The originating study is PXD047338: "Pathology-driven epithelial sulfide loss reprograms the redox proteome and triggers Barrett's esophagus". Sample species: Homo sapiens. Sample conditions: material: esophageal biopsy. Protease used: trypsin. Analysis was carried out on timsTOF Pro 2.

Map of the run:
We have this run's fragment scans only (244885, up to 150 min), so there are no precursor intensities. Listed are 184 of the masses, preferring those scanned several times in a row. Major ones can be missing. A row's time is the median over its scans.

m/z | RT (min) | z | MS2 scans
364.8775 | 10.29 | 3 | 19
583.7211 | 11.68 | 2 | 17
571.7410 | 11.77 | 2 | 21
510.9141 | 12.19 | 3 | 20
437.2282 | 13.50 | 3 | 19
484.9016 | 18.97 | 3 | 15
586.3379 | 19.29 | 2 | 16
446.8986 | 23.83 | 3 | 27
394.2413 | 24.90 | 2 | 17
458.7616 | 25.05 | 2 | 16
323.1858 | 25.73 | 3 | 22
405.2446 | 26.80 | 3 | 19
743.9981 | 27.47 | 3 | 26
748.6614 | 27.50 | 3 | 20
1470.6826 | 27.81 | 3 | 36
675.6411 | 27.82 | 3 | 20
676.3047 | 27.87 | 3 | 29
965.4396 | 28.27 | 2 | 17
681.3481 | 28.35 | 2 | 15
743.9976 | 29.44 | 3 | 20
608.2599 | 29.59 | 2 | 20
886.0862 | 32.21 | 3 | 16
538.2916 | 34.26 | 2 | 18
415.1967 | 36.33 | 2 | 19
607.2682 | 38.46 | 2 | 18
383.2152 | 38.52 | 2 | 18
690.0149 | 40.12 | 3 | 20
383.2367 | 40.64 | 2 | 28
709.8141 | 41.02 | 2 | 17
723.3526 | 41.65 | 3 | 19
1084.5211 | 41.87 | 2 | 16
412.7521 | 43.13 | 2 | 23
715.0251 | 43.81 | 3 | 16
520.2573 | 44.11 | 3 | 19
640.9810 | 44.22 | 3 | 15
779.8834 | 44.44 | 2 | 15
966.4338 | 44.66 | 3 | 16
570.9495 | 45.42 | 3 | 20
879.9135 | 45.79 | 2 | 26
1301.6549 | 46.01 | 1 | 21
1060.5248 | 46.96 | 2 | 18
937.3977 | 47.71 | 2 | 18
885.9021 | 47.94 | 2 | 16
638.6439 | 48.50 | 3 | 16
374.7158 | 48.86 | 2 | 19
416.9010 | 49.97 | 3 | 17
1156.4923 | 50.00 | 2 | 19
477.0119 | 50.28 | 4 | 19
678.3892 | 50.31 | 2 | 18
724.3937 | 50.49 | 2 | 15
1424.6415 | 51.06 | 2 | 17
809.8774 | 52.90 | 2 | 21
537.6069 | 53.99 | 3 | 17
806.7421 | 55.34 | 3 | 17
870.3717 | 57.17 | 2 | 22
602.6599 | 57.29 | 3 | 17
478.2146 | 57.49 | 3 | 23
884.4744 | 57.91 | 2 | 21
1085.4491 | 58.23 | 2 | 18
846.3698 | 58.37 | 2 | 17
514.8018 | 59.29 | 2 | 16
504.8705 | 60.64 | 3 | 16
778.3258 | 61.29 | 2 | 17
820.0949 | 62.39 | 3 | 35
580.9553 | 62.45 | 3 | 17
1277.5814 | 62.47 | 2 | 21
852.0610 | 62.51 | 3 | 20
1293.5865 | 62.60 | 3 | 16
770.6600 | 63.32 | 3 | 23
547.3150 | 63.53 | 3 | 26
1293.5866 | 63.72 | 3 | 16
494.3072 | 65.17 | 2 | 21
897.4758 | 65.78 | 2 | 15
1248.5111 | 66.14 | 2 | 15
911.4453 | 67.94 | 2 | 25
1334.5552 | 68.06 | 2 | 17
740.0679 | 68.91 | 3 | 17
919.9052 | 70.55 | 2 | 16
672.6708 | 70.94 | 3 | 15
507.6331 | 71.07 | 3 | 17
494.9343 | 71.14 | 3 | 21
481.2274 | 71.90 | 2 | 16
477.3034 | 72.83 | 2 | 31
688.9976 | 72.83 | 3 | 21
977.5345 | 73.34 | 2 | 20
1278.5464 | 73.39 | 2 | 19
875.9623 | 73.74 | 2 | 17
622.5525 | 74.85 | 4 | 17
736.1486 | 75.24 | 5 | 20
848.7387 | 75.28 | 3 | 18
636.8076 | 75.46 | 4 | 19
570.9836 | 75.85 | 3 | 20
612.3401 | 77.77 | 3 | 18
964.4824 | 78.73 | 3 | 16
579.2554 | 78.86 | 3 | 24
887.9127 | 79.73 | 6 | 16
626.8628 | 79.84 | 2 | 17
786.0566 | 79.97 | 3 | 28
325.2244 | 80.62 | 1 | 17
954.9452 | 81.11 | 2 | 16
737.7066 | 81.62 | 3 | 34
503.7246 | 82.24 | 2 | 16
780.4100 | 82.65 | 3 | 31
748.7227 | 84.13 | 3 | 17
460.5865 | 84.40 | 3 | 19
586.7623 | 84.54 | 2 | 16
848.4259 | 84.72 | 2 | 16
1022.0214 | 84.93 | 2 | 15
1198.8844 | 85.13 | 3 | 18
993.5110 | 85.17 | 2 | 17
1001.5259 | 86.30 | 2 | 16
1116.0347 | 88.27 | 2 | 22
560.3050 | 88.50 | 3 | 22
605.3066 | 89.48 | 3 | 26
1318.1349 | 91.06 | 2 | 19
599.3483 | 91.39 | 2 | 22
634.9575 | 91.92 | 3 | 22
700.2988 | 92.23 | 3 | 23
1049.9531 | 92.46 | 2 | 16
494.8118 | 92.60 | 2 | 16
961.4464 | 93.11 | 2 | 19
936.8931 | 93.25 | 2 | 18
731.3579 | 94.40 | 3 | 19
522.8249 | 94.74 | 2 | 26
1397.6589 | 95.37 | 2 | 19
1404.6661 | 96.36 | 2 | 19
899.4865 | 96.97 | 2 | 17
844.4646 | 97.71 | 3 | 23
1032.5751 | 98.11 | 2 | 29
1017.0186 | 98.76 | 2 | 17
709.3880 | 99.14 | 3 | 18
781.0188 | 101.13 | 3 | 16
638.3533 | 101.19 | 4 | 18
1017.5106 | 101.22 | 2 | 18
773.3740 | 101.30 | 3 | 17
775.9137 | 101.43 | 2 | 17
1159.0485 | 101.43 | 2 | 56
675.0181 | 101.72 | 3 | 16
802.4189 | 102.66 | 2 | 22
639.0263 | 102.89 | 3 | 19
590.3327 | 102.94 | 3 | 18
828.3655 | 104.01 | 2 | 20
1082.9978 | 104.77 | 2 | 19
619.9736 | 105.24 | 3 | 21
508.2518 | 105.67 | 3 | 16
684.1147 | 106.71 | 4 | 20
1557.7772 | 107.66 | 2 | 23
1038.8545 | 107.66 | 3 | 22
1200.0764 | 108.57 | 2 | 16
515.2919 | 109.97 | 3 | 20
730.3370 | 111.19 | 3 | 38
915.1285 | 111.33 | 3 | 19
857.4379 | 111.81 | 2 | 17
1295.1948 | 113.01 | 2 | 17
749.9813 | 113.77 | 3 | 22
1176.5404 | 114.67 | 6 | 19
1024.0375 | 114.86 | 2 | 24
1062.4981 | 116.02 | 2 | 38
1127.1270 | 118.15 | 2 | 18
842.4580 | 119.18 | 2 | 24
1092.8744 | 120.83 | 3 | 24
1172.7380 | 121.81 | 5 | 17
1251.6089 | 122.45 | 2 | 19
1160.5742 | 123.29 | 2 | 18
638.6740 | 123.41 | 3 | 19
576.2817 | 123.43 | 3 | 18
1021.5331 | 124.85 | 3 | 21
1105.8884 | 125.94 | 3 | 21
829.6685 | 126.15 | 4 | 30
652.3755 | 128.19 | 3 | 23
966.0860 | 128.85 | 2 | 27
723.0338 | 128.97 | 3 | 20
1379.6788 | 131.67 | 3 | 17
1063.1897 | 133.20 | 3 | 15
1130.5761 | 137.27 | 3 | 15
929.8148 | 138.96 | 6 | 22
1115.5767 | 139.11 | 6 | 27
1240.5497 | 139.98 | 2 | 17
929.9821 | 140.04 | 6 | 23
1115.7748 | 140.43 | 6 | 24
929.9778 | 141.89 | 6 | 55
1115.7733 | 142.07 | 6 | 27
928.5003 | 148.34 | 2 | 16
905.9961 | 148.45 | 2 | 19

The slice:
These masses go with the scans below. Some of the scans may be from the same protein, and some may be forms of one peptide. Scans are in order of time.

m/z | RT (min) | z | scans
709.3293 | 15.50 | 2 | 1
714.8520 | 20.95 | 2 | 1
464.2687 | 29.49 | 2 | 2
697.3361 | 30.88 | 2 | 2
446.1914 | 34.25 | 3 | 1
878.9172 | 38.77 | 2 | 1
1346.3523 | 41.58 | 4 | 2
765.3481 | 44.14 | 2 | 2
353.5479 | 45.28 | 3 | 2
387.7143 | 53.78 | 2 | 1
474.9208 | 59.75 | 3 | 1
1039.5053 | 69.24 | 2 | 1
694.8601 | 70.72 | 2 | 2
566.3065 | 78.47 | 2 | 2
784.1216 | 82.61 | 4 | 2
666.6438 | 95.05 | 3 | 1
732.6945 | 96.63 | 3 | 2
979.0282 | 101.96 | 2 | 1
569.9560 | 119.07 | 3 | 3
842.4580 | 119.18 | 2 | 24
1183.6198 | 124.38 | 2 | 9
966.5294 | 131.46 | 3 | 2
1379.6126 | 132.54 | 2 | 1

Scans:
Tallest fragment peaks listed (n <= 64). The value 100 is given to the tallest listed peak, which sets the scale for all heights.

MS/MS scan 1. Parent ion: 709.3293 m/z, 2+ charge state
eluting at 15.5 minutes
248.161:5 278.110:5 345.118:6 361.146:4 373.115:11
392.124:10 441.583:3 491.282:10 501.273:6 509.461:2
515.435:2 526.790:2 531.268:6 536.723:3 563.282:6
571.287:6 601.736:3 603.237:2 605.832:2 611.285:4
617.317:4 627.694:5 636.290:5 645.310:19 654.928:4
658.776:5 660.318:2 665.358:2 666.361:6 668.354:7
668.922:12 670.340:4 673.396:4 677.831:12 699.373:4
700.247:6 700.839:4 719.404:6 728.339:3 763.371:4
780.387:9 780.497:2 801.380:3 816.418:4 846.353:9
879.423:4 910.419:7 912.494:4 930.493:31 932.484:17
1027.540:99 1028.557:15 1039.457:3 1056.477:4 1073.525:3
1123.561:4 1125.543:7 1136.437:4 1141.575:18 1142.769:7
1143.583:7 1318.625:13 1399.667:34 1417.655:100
Peak labels:
mz,ion
248.16,y_2 +TK
491.28,y_4 +KD
930.49,y_8
1027.54,y_9 +P
1141.58,y_10 +N
571.29,y_10++
700.25,b_6
636.29,b_11++
816.42,y_7-NH3
912.49,y_8-H2O
1123.56,y_10-H2O
373.12,b_3-H2O
1417.66,parent
665.36,internal PPDNIK
Plausible peptides:
* EM(ox)NPPDNIKDTK [near certain]

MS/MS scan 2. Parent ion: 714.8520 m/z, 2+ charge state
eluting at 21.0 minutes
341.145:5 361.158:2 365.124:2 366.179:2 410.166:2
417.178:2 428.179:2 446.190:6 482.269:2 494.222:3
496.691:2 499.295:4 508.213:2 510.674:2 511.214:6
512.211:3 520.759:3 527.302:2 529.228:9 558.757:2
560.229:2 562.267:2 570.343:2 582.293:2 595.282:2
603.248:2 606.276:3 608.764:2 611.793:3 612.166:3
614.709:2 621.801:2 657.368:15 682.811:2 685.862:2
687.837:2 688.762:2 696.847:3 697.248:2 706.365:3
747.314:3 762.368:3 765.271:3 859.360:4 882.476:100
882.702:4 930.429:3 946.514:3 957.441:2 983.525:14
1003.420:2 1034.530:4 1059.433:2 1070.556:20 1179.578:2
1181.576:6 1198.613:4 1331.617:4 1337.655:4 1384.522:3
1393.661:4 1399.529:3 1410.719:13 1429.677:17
Peak labels:
mz,ion
499.30,y_4
570.34,y_5 +A
657.37,y_6 +S
882.48,y_8 +PQ
983.53,y_9 +T
1070.56,y_10 +S
1198.61,y_11 +Q
446.19,b_4
482.27,y_4-NH3
1181.58,y_11-NH3
341.15,b_3-H2O
428.18,b_4-H2O
529.23,b_5-H2O
Plausible peptides:
* ETQSTPQSAPQVR [near certain]

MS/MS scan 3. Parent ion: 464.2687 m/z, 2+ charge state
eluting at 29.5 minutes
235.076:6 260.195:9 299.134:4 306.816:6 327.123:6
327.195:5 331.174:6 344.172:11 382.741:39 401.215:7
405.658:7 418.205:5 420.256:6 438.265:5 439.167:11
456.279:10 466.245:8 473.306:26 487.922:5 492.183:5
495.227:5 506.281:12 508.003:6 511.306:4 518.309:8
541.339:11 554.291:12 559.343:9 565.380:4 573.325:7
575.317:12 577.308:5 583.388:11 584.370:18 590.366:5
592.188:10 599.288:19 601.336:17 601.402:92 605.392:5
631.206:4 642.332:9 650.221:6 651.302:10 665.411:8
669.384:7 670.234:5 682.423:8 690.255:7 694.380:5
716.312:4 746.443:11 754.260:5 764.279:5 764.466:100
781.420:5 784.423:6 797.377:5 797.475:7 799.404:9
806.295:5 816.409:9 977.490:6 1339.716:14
Peak labels:
mz,ion
260.20,y_2 +LK
473.31,y_4 +VN
601.40,y_5 +K
764.47,y_6 +Y
382.74,y_6++
554.29,b_4
781.42,b_6 +NL
456.28,y_4-NH3
584.37,y_5-NH3
651.30,b_5-NH3
299.13,a_2
Plausible peptides:
* YYKVNLK [near certain]

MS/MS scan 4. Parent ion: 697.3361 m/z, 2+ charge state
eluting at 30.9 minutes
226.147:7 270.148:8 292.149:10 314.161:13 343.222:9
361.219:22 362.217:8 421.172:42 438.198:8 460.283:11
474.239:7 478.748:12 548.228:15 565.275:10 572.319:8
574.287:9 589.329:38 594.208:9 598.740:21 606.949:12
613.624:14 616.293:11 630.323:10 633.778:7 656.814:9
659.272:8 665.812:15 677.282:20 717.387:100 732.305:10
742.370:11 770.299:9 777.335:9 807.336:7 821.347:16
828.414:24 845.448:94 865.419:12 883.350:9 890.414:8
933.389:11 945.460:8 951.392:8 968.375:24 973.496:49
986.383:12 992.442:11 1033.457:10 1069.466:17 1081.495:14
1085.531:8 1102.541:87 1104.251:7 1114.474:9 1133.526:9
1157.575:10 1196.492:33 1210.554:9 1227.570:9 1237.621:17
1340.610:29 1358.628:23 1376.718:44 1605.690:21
Peak labels:
mz,ion
361.22,y_3 +VSR
460.28,y_4 +V
589.33,y_5 +E
717.39,y_6 +Q
845.45,y_7 +Q
973.50,y_8 +Q
1102.54,y_9 +E
421.17,b_3 +TW(kyn)E
677.28,b_5 +QQ
1033.46,b_8 +QEV
828.41,y_7-NH3
478.75,y_8-NH3++
1085.53,y_9-NH3
659.27,b_5-H2O
Plausible peptides:
* TW(kyn)EQQQEVVSR [very likely]

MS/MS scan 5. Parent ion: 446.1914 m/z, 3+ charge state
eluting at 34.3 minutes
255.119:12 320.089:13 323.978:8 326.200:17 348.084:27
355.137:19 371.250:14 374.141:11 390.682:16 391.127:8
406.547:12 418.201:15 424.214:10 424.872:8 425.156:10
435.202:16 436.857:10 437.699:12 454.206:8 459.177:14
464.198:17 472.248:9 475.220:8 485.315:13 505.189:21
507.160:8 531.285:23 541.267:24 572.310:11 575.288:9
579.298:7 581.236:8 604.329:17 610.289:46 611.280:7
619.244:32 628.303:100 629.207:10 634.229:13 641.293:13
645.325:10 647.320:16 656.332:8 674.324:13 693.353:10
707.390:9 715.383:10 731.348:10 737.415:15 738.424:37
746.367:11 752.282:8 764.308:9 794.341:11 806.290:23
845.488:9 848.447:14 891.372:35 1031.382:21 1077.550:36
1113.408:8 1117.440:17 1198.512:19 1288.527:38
Peak labels:
mz,ion
418.20,y_3 +ENR
531.29,y_4 +L
645.33,y_5 +N
348.08,b_3 +HGE(al)
628.30,y_5-NH3
1031.38,b_9-NH3
320.09,a_3
Plausible peptides:
* HGESAWNLENR and an aluminium ion in place of three protons (+23.958 Da), position not fixed by the fragments [long shot]

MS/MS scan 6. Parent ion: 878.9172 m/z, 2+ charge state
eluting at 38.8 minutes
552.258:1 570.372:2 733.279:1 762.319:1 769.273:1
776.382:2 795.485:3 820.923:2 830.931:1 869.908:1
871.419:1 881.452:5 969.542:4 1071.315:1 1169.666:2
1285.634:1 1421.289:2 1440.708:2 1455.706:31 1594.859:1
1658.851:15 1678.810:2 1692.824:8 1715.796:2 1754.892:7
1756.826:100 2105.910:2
Peak labels:
mz,ion
570.37,y_5
795.49,y_7 +PQ
969.54,y_9 +SS
1169.67,y_11 +SI
869.91,parent-H2O++
1756.83,parent
Plausible peptides:
* AM(ox)S(ph)TTSISSPQPGKLR [toss-up]
* AM(ox)ST(ph)TSISSPQPGKLR [long shot]
* AM(ox)STT(ph)SISSPQPGKLR [long shot]

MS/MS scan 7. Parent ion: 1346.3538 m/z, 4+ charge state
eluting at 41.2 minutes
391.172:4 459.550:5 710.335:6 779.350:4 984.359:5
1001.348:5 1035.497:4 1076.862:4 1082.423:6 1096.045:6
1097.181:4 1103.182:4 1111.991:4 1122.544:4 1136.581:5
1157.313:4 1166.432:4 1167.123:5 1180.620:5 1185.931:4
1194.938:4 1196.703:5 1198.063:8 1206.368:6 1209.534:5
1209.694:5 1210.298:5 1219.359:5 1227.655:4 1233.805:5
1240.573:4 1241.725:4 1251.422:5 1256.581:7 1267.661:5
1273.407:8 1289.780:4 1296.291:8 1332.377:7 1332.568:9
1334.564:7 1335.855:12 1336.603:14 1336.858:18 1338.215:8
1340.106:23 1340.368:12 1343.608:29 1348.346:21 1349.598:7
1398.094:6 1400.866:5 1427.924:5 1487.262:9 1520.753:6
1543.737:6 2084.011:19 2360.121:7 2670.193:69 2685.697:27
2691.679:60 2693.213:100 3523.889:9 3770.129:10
Peak labels: -
Plausible peptides: unassigned

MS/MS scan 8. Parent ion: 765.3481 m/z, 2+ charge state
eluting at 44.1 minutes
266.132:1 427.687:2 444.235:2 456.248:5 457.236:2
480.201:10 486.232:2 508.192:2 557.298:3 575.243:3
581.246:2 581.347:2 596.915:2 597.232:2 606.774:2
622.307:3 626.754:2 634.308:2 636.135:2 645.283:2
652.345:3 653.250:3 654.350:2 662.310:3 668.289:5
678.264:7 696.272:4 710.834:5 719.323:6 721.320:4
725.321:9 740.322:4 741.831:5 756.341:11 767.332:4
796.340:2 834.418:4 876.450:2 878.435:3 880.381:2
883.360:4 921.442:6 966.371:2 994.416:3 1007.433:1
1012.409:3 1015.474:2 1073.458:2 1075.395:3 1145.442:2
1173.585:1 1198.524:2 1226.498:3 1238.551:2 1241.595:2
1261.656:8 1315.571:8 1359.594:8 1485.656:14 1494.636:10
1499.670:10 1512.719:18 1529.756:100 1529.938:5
Peak labels:
mz,ion
634.31,y_5
834.42,y_7 +LS
921.44,y_8 +S
1359.59,y_12
480.20,b_5
696.27,b_7 +ES
678.26,b_7-H2O
1007.43,b_10-H2O
756.34,parent-H2O++
Plausible peptides:
* LGAVDESLSEETQK and an aluminium ion in place of three protons (+23.958 Da), position not fixed by the fragments [toss-up]

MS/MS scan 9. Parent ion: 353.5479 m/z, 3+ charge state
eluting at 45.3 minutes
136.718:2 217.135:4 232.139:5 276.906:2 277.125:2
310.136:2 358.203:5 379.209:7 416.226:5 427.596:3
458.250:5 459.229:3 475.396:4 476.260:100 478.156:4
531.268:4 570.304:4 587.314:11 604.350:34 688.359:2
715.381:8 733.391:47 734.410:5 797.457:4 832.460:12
Peak labels:
mz,ion
232.14,y_2 +GR
379.21,y_3 +F
476.26,y_4 +P
604.35,y_5 +K
733.39,y_6 +E
832.46,y_7 +V
458.25,y_4-H2O
459.23,y_4-NH3
587.31,y_5-NH3
715.38,y_6-H2O
358.20,y_6-H2O++
Plausible peptides:
* IIVEKPFGR [near certain]

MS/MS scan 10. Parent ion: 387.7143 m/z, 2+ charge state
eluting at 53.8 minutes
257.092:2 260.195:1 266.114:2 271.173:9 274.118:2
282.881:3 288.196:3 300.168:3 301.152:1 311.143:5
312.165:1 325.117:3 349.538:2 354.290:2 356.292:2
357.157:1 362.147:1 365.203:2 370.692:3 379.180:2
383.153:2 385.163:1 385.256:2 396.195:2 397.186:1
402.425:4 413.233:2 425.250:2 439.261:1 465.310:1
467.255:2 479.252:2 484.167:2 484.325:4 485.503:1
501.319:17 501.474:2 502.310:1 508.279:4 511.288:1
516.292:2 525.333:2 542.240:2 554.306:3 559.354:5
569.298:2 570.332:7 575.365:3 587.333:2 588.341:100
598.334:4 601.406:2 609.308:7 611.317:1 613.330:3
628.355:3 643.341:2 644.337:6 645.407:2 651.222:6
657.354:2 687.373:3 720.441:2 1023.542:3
Peak labels: -
Plausible peptides: no reliable match

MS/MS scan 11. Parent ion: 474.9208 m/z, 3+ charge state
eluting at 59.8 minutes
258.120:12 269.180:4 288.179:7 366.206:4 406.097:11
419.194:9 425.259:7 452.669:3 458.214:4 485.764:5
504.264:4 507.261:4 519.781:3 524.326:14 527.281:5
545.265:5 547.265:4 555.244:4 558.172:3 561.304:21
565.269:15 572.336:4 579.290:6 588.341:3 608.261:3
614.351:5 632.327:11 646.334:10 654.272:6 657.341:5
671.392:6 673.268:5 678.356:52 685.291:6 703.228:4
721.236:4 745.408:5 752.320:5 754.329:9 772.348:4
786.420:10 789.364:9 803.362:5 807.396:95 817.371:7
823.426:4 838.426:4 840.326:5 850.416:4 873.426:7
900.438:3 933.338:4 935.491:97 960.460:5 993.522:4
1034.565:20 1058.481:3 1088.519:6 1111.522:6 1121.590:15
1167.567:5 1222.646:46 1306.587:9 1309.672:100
Peak labels:
mz,ion
565.27,y_4
678.36,y_5 +L
807.40,y_6 +E
935.49,y_7 +K
1034.57,y_8 +V
1121.59,y_9 +S
561.30,y_9++
1222.65,y_10 +T
1309.67,y_11 +S
745.41,b_7
547.27,y_4-H2O
646.33,y_11-H2O++
485.76,b_9-NH3++
Plausible peptides:
* ISTSVKELENFR [near certain]

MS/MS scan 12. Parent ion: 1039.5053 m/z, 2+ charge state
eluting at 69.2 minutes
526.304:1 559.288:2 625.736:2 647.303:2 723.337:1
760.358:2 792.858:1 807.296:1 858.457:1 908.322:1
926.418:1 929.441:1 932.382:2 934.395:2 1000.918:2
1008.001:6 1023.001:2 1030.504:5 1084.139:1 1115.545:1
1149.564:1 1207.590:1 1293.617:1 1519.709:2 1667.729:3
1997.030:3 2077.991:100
Peak labels:
mz,ion
526.30,y_4
1149.56,y_9
1293.62,y_11 +SG
1519.71,y_13 +PE
760.36,y_13++
926.42,y_16++ +ANM(ox)
559.29,b_5
929.44,b_9
2077.99,parent
Plausible peptides:
* LIANM(ox)PESGPSYEFHLTR [very likely]

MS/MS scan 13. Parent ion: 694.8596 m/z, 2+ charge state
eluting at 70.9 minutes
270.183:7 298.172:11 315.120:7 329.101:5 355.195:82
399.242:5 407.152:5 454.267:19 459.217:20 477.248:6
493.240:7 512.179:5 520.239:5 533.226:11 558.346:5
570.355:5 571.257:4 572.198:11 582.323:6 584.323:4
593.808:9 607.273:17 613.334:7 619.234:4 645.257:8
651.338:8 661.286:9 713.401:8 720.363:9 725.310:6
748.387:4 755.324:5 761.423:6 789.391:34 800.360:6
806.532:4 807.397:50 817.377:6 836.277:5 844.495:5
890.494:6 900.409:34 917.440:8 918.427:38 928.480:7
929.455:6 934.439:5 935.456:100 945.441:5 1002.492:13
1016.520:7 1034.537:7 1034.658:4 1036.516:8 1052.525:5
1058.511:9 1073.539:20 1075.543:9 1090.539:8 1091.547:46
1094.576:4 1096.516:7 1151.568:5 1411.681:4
Peak labels: -
Plausible peptides: not identified

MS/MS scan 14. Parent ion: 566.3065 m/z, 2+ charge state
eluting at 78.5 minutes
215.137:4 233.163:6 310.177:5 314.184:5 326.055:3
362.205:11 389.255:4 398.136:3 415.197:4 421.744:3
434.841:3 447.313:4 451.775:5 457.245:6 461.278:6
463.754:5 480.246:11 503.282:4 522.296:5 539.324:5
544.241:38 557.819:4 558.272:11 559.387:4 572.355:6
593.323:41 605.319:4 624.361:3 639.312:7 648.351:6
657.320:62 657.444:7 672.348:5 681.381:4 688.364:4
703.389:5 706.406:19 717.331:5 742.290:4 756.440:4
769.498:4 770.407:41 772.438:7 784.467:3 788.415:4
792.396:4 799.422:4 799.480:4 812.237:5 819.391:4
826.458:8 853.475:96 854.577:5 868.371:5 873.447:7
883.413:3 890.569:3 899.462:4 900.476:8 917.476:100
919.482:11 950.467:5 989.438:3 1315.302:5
Peak labels:
mz,ion
310.18,y_2 +YK
544.24,y_4 +SM(ox)
657.32,y_5 +I
770.41,y_6 +I
917.48,y_7 +F
215.14,b_2 +TI
362.21,b_3 +F
480.25,y_4-CH4SO
593.32,y_5-CH4SO
639.31,y_5-H2O
706.41,y_6-CH4SO
853.48,y_7-CH4SO
899.46,y_7-H2O
398.14,internal SM(ox)Y
Plausible peptides:
* TIFIISM(ox)YK [near certain]

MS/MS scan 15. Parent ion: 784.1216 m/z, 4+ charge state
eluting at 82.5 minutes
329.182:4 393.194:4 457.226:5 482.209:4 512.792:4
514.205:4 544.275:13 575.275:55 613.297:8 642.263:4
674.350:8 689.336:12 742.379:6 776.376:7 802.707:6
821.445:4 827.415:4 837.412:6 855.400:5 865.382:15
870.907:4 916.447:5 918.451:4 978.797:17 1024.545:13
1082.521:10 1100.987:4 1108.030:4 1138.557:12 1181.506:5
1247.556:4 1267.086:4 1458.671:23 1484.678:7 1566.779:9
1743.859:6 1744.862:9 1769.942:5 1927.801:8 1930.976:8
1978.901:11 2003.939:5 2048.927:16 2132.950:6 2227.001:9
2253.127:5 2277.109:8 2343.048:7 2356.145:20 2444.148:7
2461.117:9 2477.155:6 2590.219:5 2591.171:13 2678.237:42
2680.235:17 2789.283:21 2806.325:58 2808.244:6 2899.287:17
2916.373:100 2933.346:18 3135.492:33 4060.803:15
Peak labels: -
Plausible peptides: not identified
Some peaks fit a peptide that may have been co-isolated: SLQQSWELLATHENHLNQDDTVPESSR [z=4] - b_3 329.18, b_5 544.28, y_5 575.28, y_6 674.35, y_11 1247.56, y_23 2678.24

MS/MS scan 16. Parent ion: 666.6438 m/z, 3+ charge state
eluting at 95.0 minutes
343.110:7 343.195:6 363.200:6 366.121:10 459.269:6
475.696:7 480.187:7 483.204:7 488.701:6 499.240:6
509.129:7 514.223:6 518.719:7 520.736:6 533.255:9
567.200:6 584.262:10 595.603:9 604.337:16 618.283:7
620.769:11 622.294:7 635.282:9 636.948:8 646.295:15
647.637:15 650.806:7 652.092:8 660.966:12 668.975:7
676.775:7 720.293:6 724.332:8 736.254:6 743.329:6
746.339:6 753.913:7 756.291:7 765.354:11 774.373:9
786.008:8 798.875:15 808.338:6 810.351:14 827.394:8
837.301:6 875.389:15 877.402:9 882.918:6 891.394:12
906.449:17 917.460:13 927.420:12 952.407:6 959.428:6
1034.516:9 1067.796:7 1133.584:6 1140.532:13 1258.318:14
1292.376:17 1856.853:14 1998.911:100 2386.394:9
Peak labels:
mz,ion
363.20,y_3 +STR
604.34,y_6 +GAI
917.46,y_9 +PDT
798.88,y_14++
882.92,y_16-NH3++
837.30,b_7-NH3
660.97,parent-NH3+++
Plausible peptides:
* DTANWLEINPDTGAISTR and an aluminium ion in place of three protons (+23.958 Da), position not fixed by the fragments [toss-up]

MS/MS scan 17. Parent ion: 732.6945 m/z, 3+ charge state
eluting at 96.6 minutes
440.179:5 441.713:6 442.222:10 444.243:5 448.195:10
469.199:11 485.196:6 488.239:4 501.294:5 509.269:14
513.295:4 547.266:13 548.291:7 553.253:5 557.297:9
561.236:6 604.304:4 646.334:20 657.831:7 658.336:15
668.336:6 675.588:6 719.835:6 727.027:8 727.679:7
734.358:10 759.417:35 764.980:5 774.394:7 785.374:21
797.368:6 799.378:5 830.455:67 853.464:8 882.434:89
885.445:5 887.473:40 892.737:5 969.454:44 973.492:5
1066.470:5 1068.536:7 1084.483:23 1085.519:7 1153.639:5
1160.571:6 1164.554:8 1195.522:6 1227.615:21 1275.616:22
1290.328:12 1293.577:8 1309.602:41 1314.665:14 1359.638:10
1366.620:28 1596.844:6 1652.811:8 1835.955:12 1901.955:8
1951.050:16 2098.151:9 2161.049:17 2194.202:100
Peak labels:
mz,ion
509.27,y_5
785.37,y_7 +FE
882.43,y_8 +P
441.71,y_8++
969.45,y_9 +S
1084.48,y_10 +D
1309.60,y_12 +PQ
1366.62,y_13 +G
448.20,b_3 +YFH
547.27,b_4 +V
646.33,b_5 +V
759.42,b_6 +I
830.46,b_7 +A
887.47,b_8 +G
444.24,b_8++
1227.62,b_11 +PQD
1314.67,b_12 +S
657.83,b_12++
1066.47,y_10-H2O
1195.52,y_11-NH3
548.29,b_10-NH3++
727.03,parent-NH3+++
Plausible peptides:
* YFHVVIAGPQDSPFEGGTFK [near certain]

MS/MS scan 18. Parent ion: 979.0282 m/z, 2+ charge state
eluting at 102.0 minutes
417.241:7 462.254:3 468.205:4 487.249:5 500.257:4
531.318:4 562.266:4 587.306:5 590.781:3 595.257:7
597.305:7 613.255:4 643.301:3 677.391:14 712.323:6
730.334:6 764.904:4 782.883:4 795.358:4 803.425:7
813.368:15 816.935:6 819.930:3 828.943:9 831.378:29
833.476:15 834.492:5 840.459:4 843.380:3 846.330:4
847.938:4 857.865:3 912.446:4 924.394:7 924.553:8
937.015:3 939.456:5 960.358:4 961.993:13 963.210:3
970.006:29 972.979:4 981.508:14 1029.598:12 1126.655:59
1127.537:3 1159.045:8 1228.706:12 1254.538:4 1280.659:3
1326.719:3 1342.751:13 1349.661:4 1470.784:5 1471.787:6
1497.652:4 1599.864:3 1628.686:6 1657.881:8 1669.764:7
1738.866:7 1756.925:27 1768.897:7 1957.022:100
Peak labels:
mz,ion
417.24,y_3 +IER
677.39,y_5 +FI
833.48,y_7 +GV
1029.60,y_9 +PV
1126.66,y_10 +P
1342.75,y_12 +DT
1470.78,y_14 +GA
1756.93,y_17 +TGQ
487.25,b_5
730.33,b_8 +GAD
831.38,b_9 +T
1280.66,b_14
819.93,y_16-NH3++
1738.87,y_17-H2O
597.31,b_7-H2O
712.32,b_8-H2O
813.37,b_9-H2O
970.01,parent-H2O++
1957.02,parent
1471.79,y_14 13C
Plausible peptides:
* SITGQGADTPPVGVFIIER [near certain]

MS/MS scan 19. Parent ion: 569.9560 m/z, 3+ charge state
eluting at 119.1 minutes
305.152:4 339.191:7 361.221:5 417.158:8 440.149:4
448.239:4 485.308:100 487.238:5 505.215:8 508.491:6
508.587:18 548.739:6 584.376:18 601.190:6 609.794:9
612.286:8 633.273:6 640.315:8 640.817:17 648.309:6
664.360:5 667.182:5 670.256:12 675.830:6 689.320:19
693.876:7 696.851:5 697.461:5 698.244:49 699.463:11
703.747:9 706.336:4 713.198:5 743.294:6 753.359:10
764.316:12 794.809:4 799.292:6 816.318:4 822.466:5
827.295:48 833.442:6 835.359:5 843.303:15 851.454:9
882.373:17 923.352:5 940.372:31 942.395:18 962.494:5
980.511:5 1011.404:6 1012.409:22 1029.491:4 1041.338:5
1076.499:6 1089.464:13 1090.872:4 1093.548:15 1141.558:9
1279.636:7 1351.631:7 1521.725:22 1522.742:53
Peak labels:
mz,ion
485.31,y_4
584.38,y_5 +V
697.46,y_6 +I
1093.55,y_9 +NEE(al)
1279.64,y_10 +W
640.32,y_10++
508.59,y_12+++ +PF
833.44,y_7-NH3
827.30,internal PFWNEE(al)
Plausible peptides:
* ALPFWNEEIVPQIK, carrying an aluminium ion in place of three protons (+23.958 Da) at an undetermined site [toss-up]

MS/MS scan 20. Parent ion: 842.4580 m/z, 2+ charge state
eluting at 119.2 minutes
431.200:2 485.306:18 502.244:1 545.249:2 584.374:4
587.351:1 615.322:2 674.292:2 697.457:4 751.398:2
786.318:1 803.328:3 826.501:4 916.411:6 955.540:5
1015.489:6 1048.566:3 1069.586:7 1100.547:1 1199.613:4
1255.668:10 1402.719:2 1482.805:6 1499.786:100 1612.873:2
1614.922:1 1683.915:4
Peak labels:
mz,ion
485.31,y_4
584.37,y_5 +V
697.46,y_6 +I
826.50,y_7 +E
955.54,y_8 +E
1069.59,y_9 +N
1255.67,y_10 +W
1402.72,y_11 +F
1499.79,y_12 +P
1612.87,y_13 +L
615.32,b_5
1100.55,b_9
1199.61,b_10 +V
1683.92,parent
545.25,internal PFWN
674.29,internal PFWNE
803.33,internal PFWNEE
Plausible peptides:
* ALPFWNEEIVPQIK [near certain]

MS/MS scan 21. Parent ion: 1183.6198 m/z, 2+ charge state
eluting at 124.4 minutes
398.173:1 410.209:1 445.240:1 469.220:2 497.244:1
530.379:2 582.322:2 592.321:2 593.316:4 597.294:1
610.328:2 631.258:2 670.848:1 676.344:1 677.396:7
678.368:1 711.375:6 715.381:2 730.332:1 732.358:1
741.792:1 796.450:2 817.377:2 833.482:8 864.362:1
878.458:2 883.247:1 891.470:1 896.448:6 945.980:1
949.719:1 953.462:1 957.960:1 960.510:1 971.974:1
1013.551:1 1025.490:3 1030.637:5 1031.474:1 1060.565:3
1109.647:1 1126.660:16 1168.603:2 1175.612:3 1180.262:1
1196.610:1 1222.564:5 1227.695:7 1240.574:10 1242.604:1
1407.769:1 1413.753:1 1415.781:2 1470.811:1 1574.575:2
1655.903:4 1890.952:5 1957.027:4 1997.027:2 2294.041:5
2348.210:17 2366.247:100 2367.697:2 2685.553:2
Against scan 18, the neutral mass is about 409.18 Da heavier. The peaks in common include scan 18's y_5, y_7, y_10 and y_14. Shifted by that mass: scan 18's b_5 to 896.45 (b_8 here), b_9 to 1240.57 (b_12 here).
Peak labels:
mz,ion
677.40,y_5
833.48,y_7 +GV
1126.66,y_10 +PPV
1227.70,y_11 +T
1413.75,y_13 +AD
1470.81,y_14 +G
1655.90,y_16 +GQ
1957.03,y_19 +SIT
1060.57,y_20++ +Y
410.21,b_3 +VFY
497.24,b_4 +S
610.33,b_5 +I
711.38,b_6 +T
896.45,b_8 +GQ
953.46,b_9 +G
1240.57,b_12 +ADT
1109.65,y_10-NH3
592.32,b_5-H2O
878.46,b_8-H2O
1222.56,b_12-H2O
2366.25,parent
398.17,internal FYS
Plausible peptides:
* VFYSITGQGADTPPVGVFIIER [near certain]

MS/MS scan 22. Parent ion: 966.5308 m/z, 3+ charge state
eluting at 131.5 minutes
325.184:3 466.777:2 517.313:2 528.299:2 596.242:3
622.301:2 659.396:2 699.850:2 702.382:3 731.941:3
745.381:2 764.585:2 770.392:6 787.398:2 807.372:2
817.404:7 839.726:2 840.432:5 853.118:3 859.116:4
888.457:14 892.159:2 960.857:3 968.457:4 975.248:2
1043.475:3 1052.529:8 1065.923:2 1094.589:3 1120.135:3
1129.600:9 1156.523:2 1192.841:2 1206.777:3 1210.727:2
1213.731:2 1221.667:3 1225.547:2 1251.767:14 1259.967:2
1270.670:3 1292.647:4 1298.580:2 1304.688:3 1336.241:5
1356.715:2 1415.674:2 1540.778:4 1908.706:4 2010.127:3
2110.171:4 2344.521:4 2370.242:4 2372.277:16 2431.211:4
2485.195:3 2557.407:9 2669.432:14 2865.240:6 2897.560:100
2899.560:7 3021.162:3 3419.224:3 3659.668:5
Peak labels:
mz,ion
702.38,y_6
1251.77,y_11
2010.13,y_18
1129.60,y_20++ +M(ox)T
1221.67,y_22++ +AL
2669.43,y_24 +LN
787.40,b_7
888.46,b_8 +T
1304.69,b_24++
1415.67,b_13-H2O
960.86,parent-NH3+++
2897.56,parent
Plausible peptides:
* VELNALM(ox)TDETISNVPILILGNKIDR [very likely]

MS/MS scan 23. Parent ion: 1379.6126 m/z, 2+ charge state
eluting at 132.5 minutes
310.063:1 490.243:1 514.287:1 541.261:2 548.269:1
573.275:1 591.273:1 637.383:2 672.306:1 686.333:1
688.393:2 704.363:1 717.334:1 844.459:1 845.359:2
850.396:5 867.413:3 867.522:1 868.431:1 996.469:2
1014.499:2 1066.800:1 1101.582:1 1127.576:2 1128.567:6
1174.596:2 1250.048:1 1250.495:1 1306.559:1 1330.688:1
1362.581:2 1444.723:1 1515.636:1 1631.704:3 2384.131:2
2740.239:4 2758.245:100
Peak labels:
mz,ion
845.36,y_7
591.27,b_5
704.36,b_6 +L
867.41,b_7 +Y
1014.50,b_8 +F
1127.58,b_9 +I
573.28,b_5-H2O
850.40,b_7-NH3
996.47,b_8-H2O
2758.25,parent
Plausible peptides:
* FIDNTLYFIAEDDENLESDYFGK [very likely]

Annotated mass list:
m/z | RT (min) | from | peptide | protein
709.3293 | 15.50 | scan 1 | EM(ox)NPPDNIKDTK | IL18
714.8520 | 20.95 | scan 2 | ETQSTPQSAPQVR | RASAL2
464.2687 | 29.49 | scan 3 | YYKVNLK | ERO1A (or a close relative)
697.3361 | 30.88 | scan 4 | TW(kyn)EQQQEVVSR | DBNL
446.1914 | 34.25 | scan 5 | HGESAWNLENR plus an aluminium ion in place of three protons (+23.958 Da), site not determined (only a guess) | PGAM1, if the peptide is right
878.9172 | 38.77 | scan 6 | AM(ox)S(ph)TTSISSPQPGKLR (only a guess) | DBNL, if the peptide is right
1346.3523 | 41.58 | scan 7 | unassigned | -
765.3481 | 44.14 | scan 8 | LGAVDESLSEETQK + an aluminium ion in place of three protons (+23.958 Da) (site open) (only a guess) | ERO1A, if the peptide is right
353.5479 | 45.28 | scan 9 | IIVEKPFGR | G6PD
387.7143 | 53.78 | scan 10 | unassigned | -
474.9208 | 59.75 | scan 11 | ISTSVKELENFR | ERO1A
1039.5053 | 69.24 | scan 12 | LIANM(ox)PESGPSYEFHLTR | ERO1A
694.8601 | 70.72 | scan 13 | unassigned | -
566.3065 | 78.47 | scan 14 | TIFIISM(ox)YK | IL18
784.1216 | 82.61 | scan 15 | unassigned | -
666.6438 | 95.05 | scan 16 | DTANWLEINPDTGAISTR + an aluminium ion in place of three protons (+23.958 Da) (site open) (only a guess) | CDH1, if the peptide is right
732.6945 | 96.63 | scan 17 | YFHVVIAGPQDSPFEGGTFK | UBE2N
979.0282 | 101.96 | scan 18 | SITGQGADTPPVGVFIIER | CDH1
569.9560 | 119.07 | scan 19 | ALPFWNEEIVPQIK with an aluminium ion in place of three protons (+23.958 Da) (unlocalised) (only a guess) | PGAM1 (or a close relative), if the peptide is right
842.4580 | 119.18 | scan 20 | ALPFWNEEIVPQIK | PGAM1 (or a close relative)
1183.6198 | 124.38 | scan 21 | VFYSITGQGADTPPVGVFIIER | CDH1
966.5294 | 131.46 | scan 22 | VELNALM(ox)TDETISNVPILILGNKIDR | SAR1A
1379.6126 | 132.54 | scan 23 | FIDNTLYFIAEDDENLESDYFGK | IL18

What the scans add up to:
- Scans 1, 14 and 23: 3 peptides of Interleukin-18 (IL18, Q14116). These scans cover residues 18-40, 81-89 and 121-132 of its 193 residues.
- Scans 3, 11 and 12: 3 peptides of ERO1-like protein alpha (ERO1A, Q96HE7). These scans cover residues 76-82, 420-437 and 450-461 of its 468 residues. 1 of the peptides could also come from a close relative. Scan 8 may belong here too.
- Scans 18 and 21: 2 peptides of Cadherin-1 (CDH1, P12830). These scans cover residues 188-209 of its 882 residues. Scan 16 may belong here too.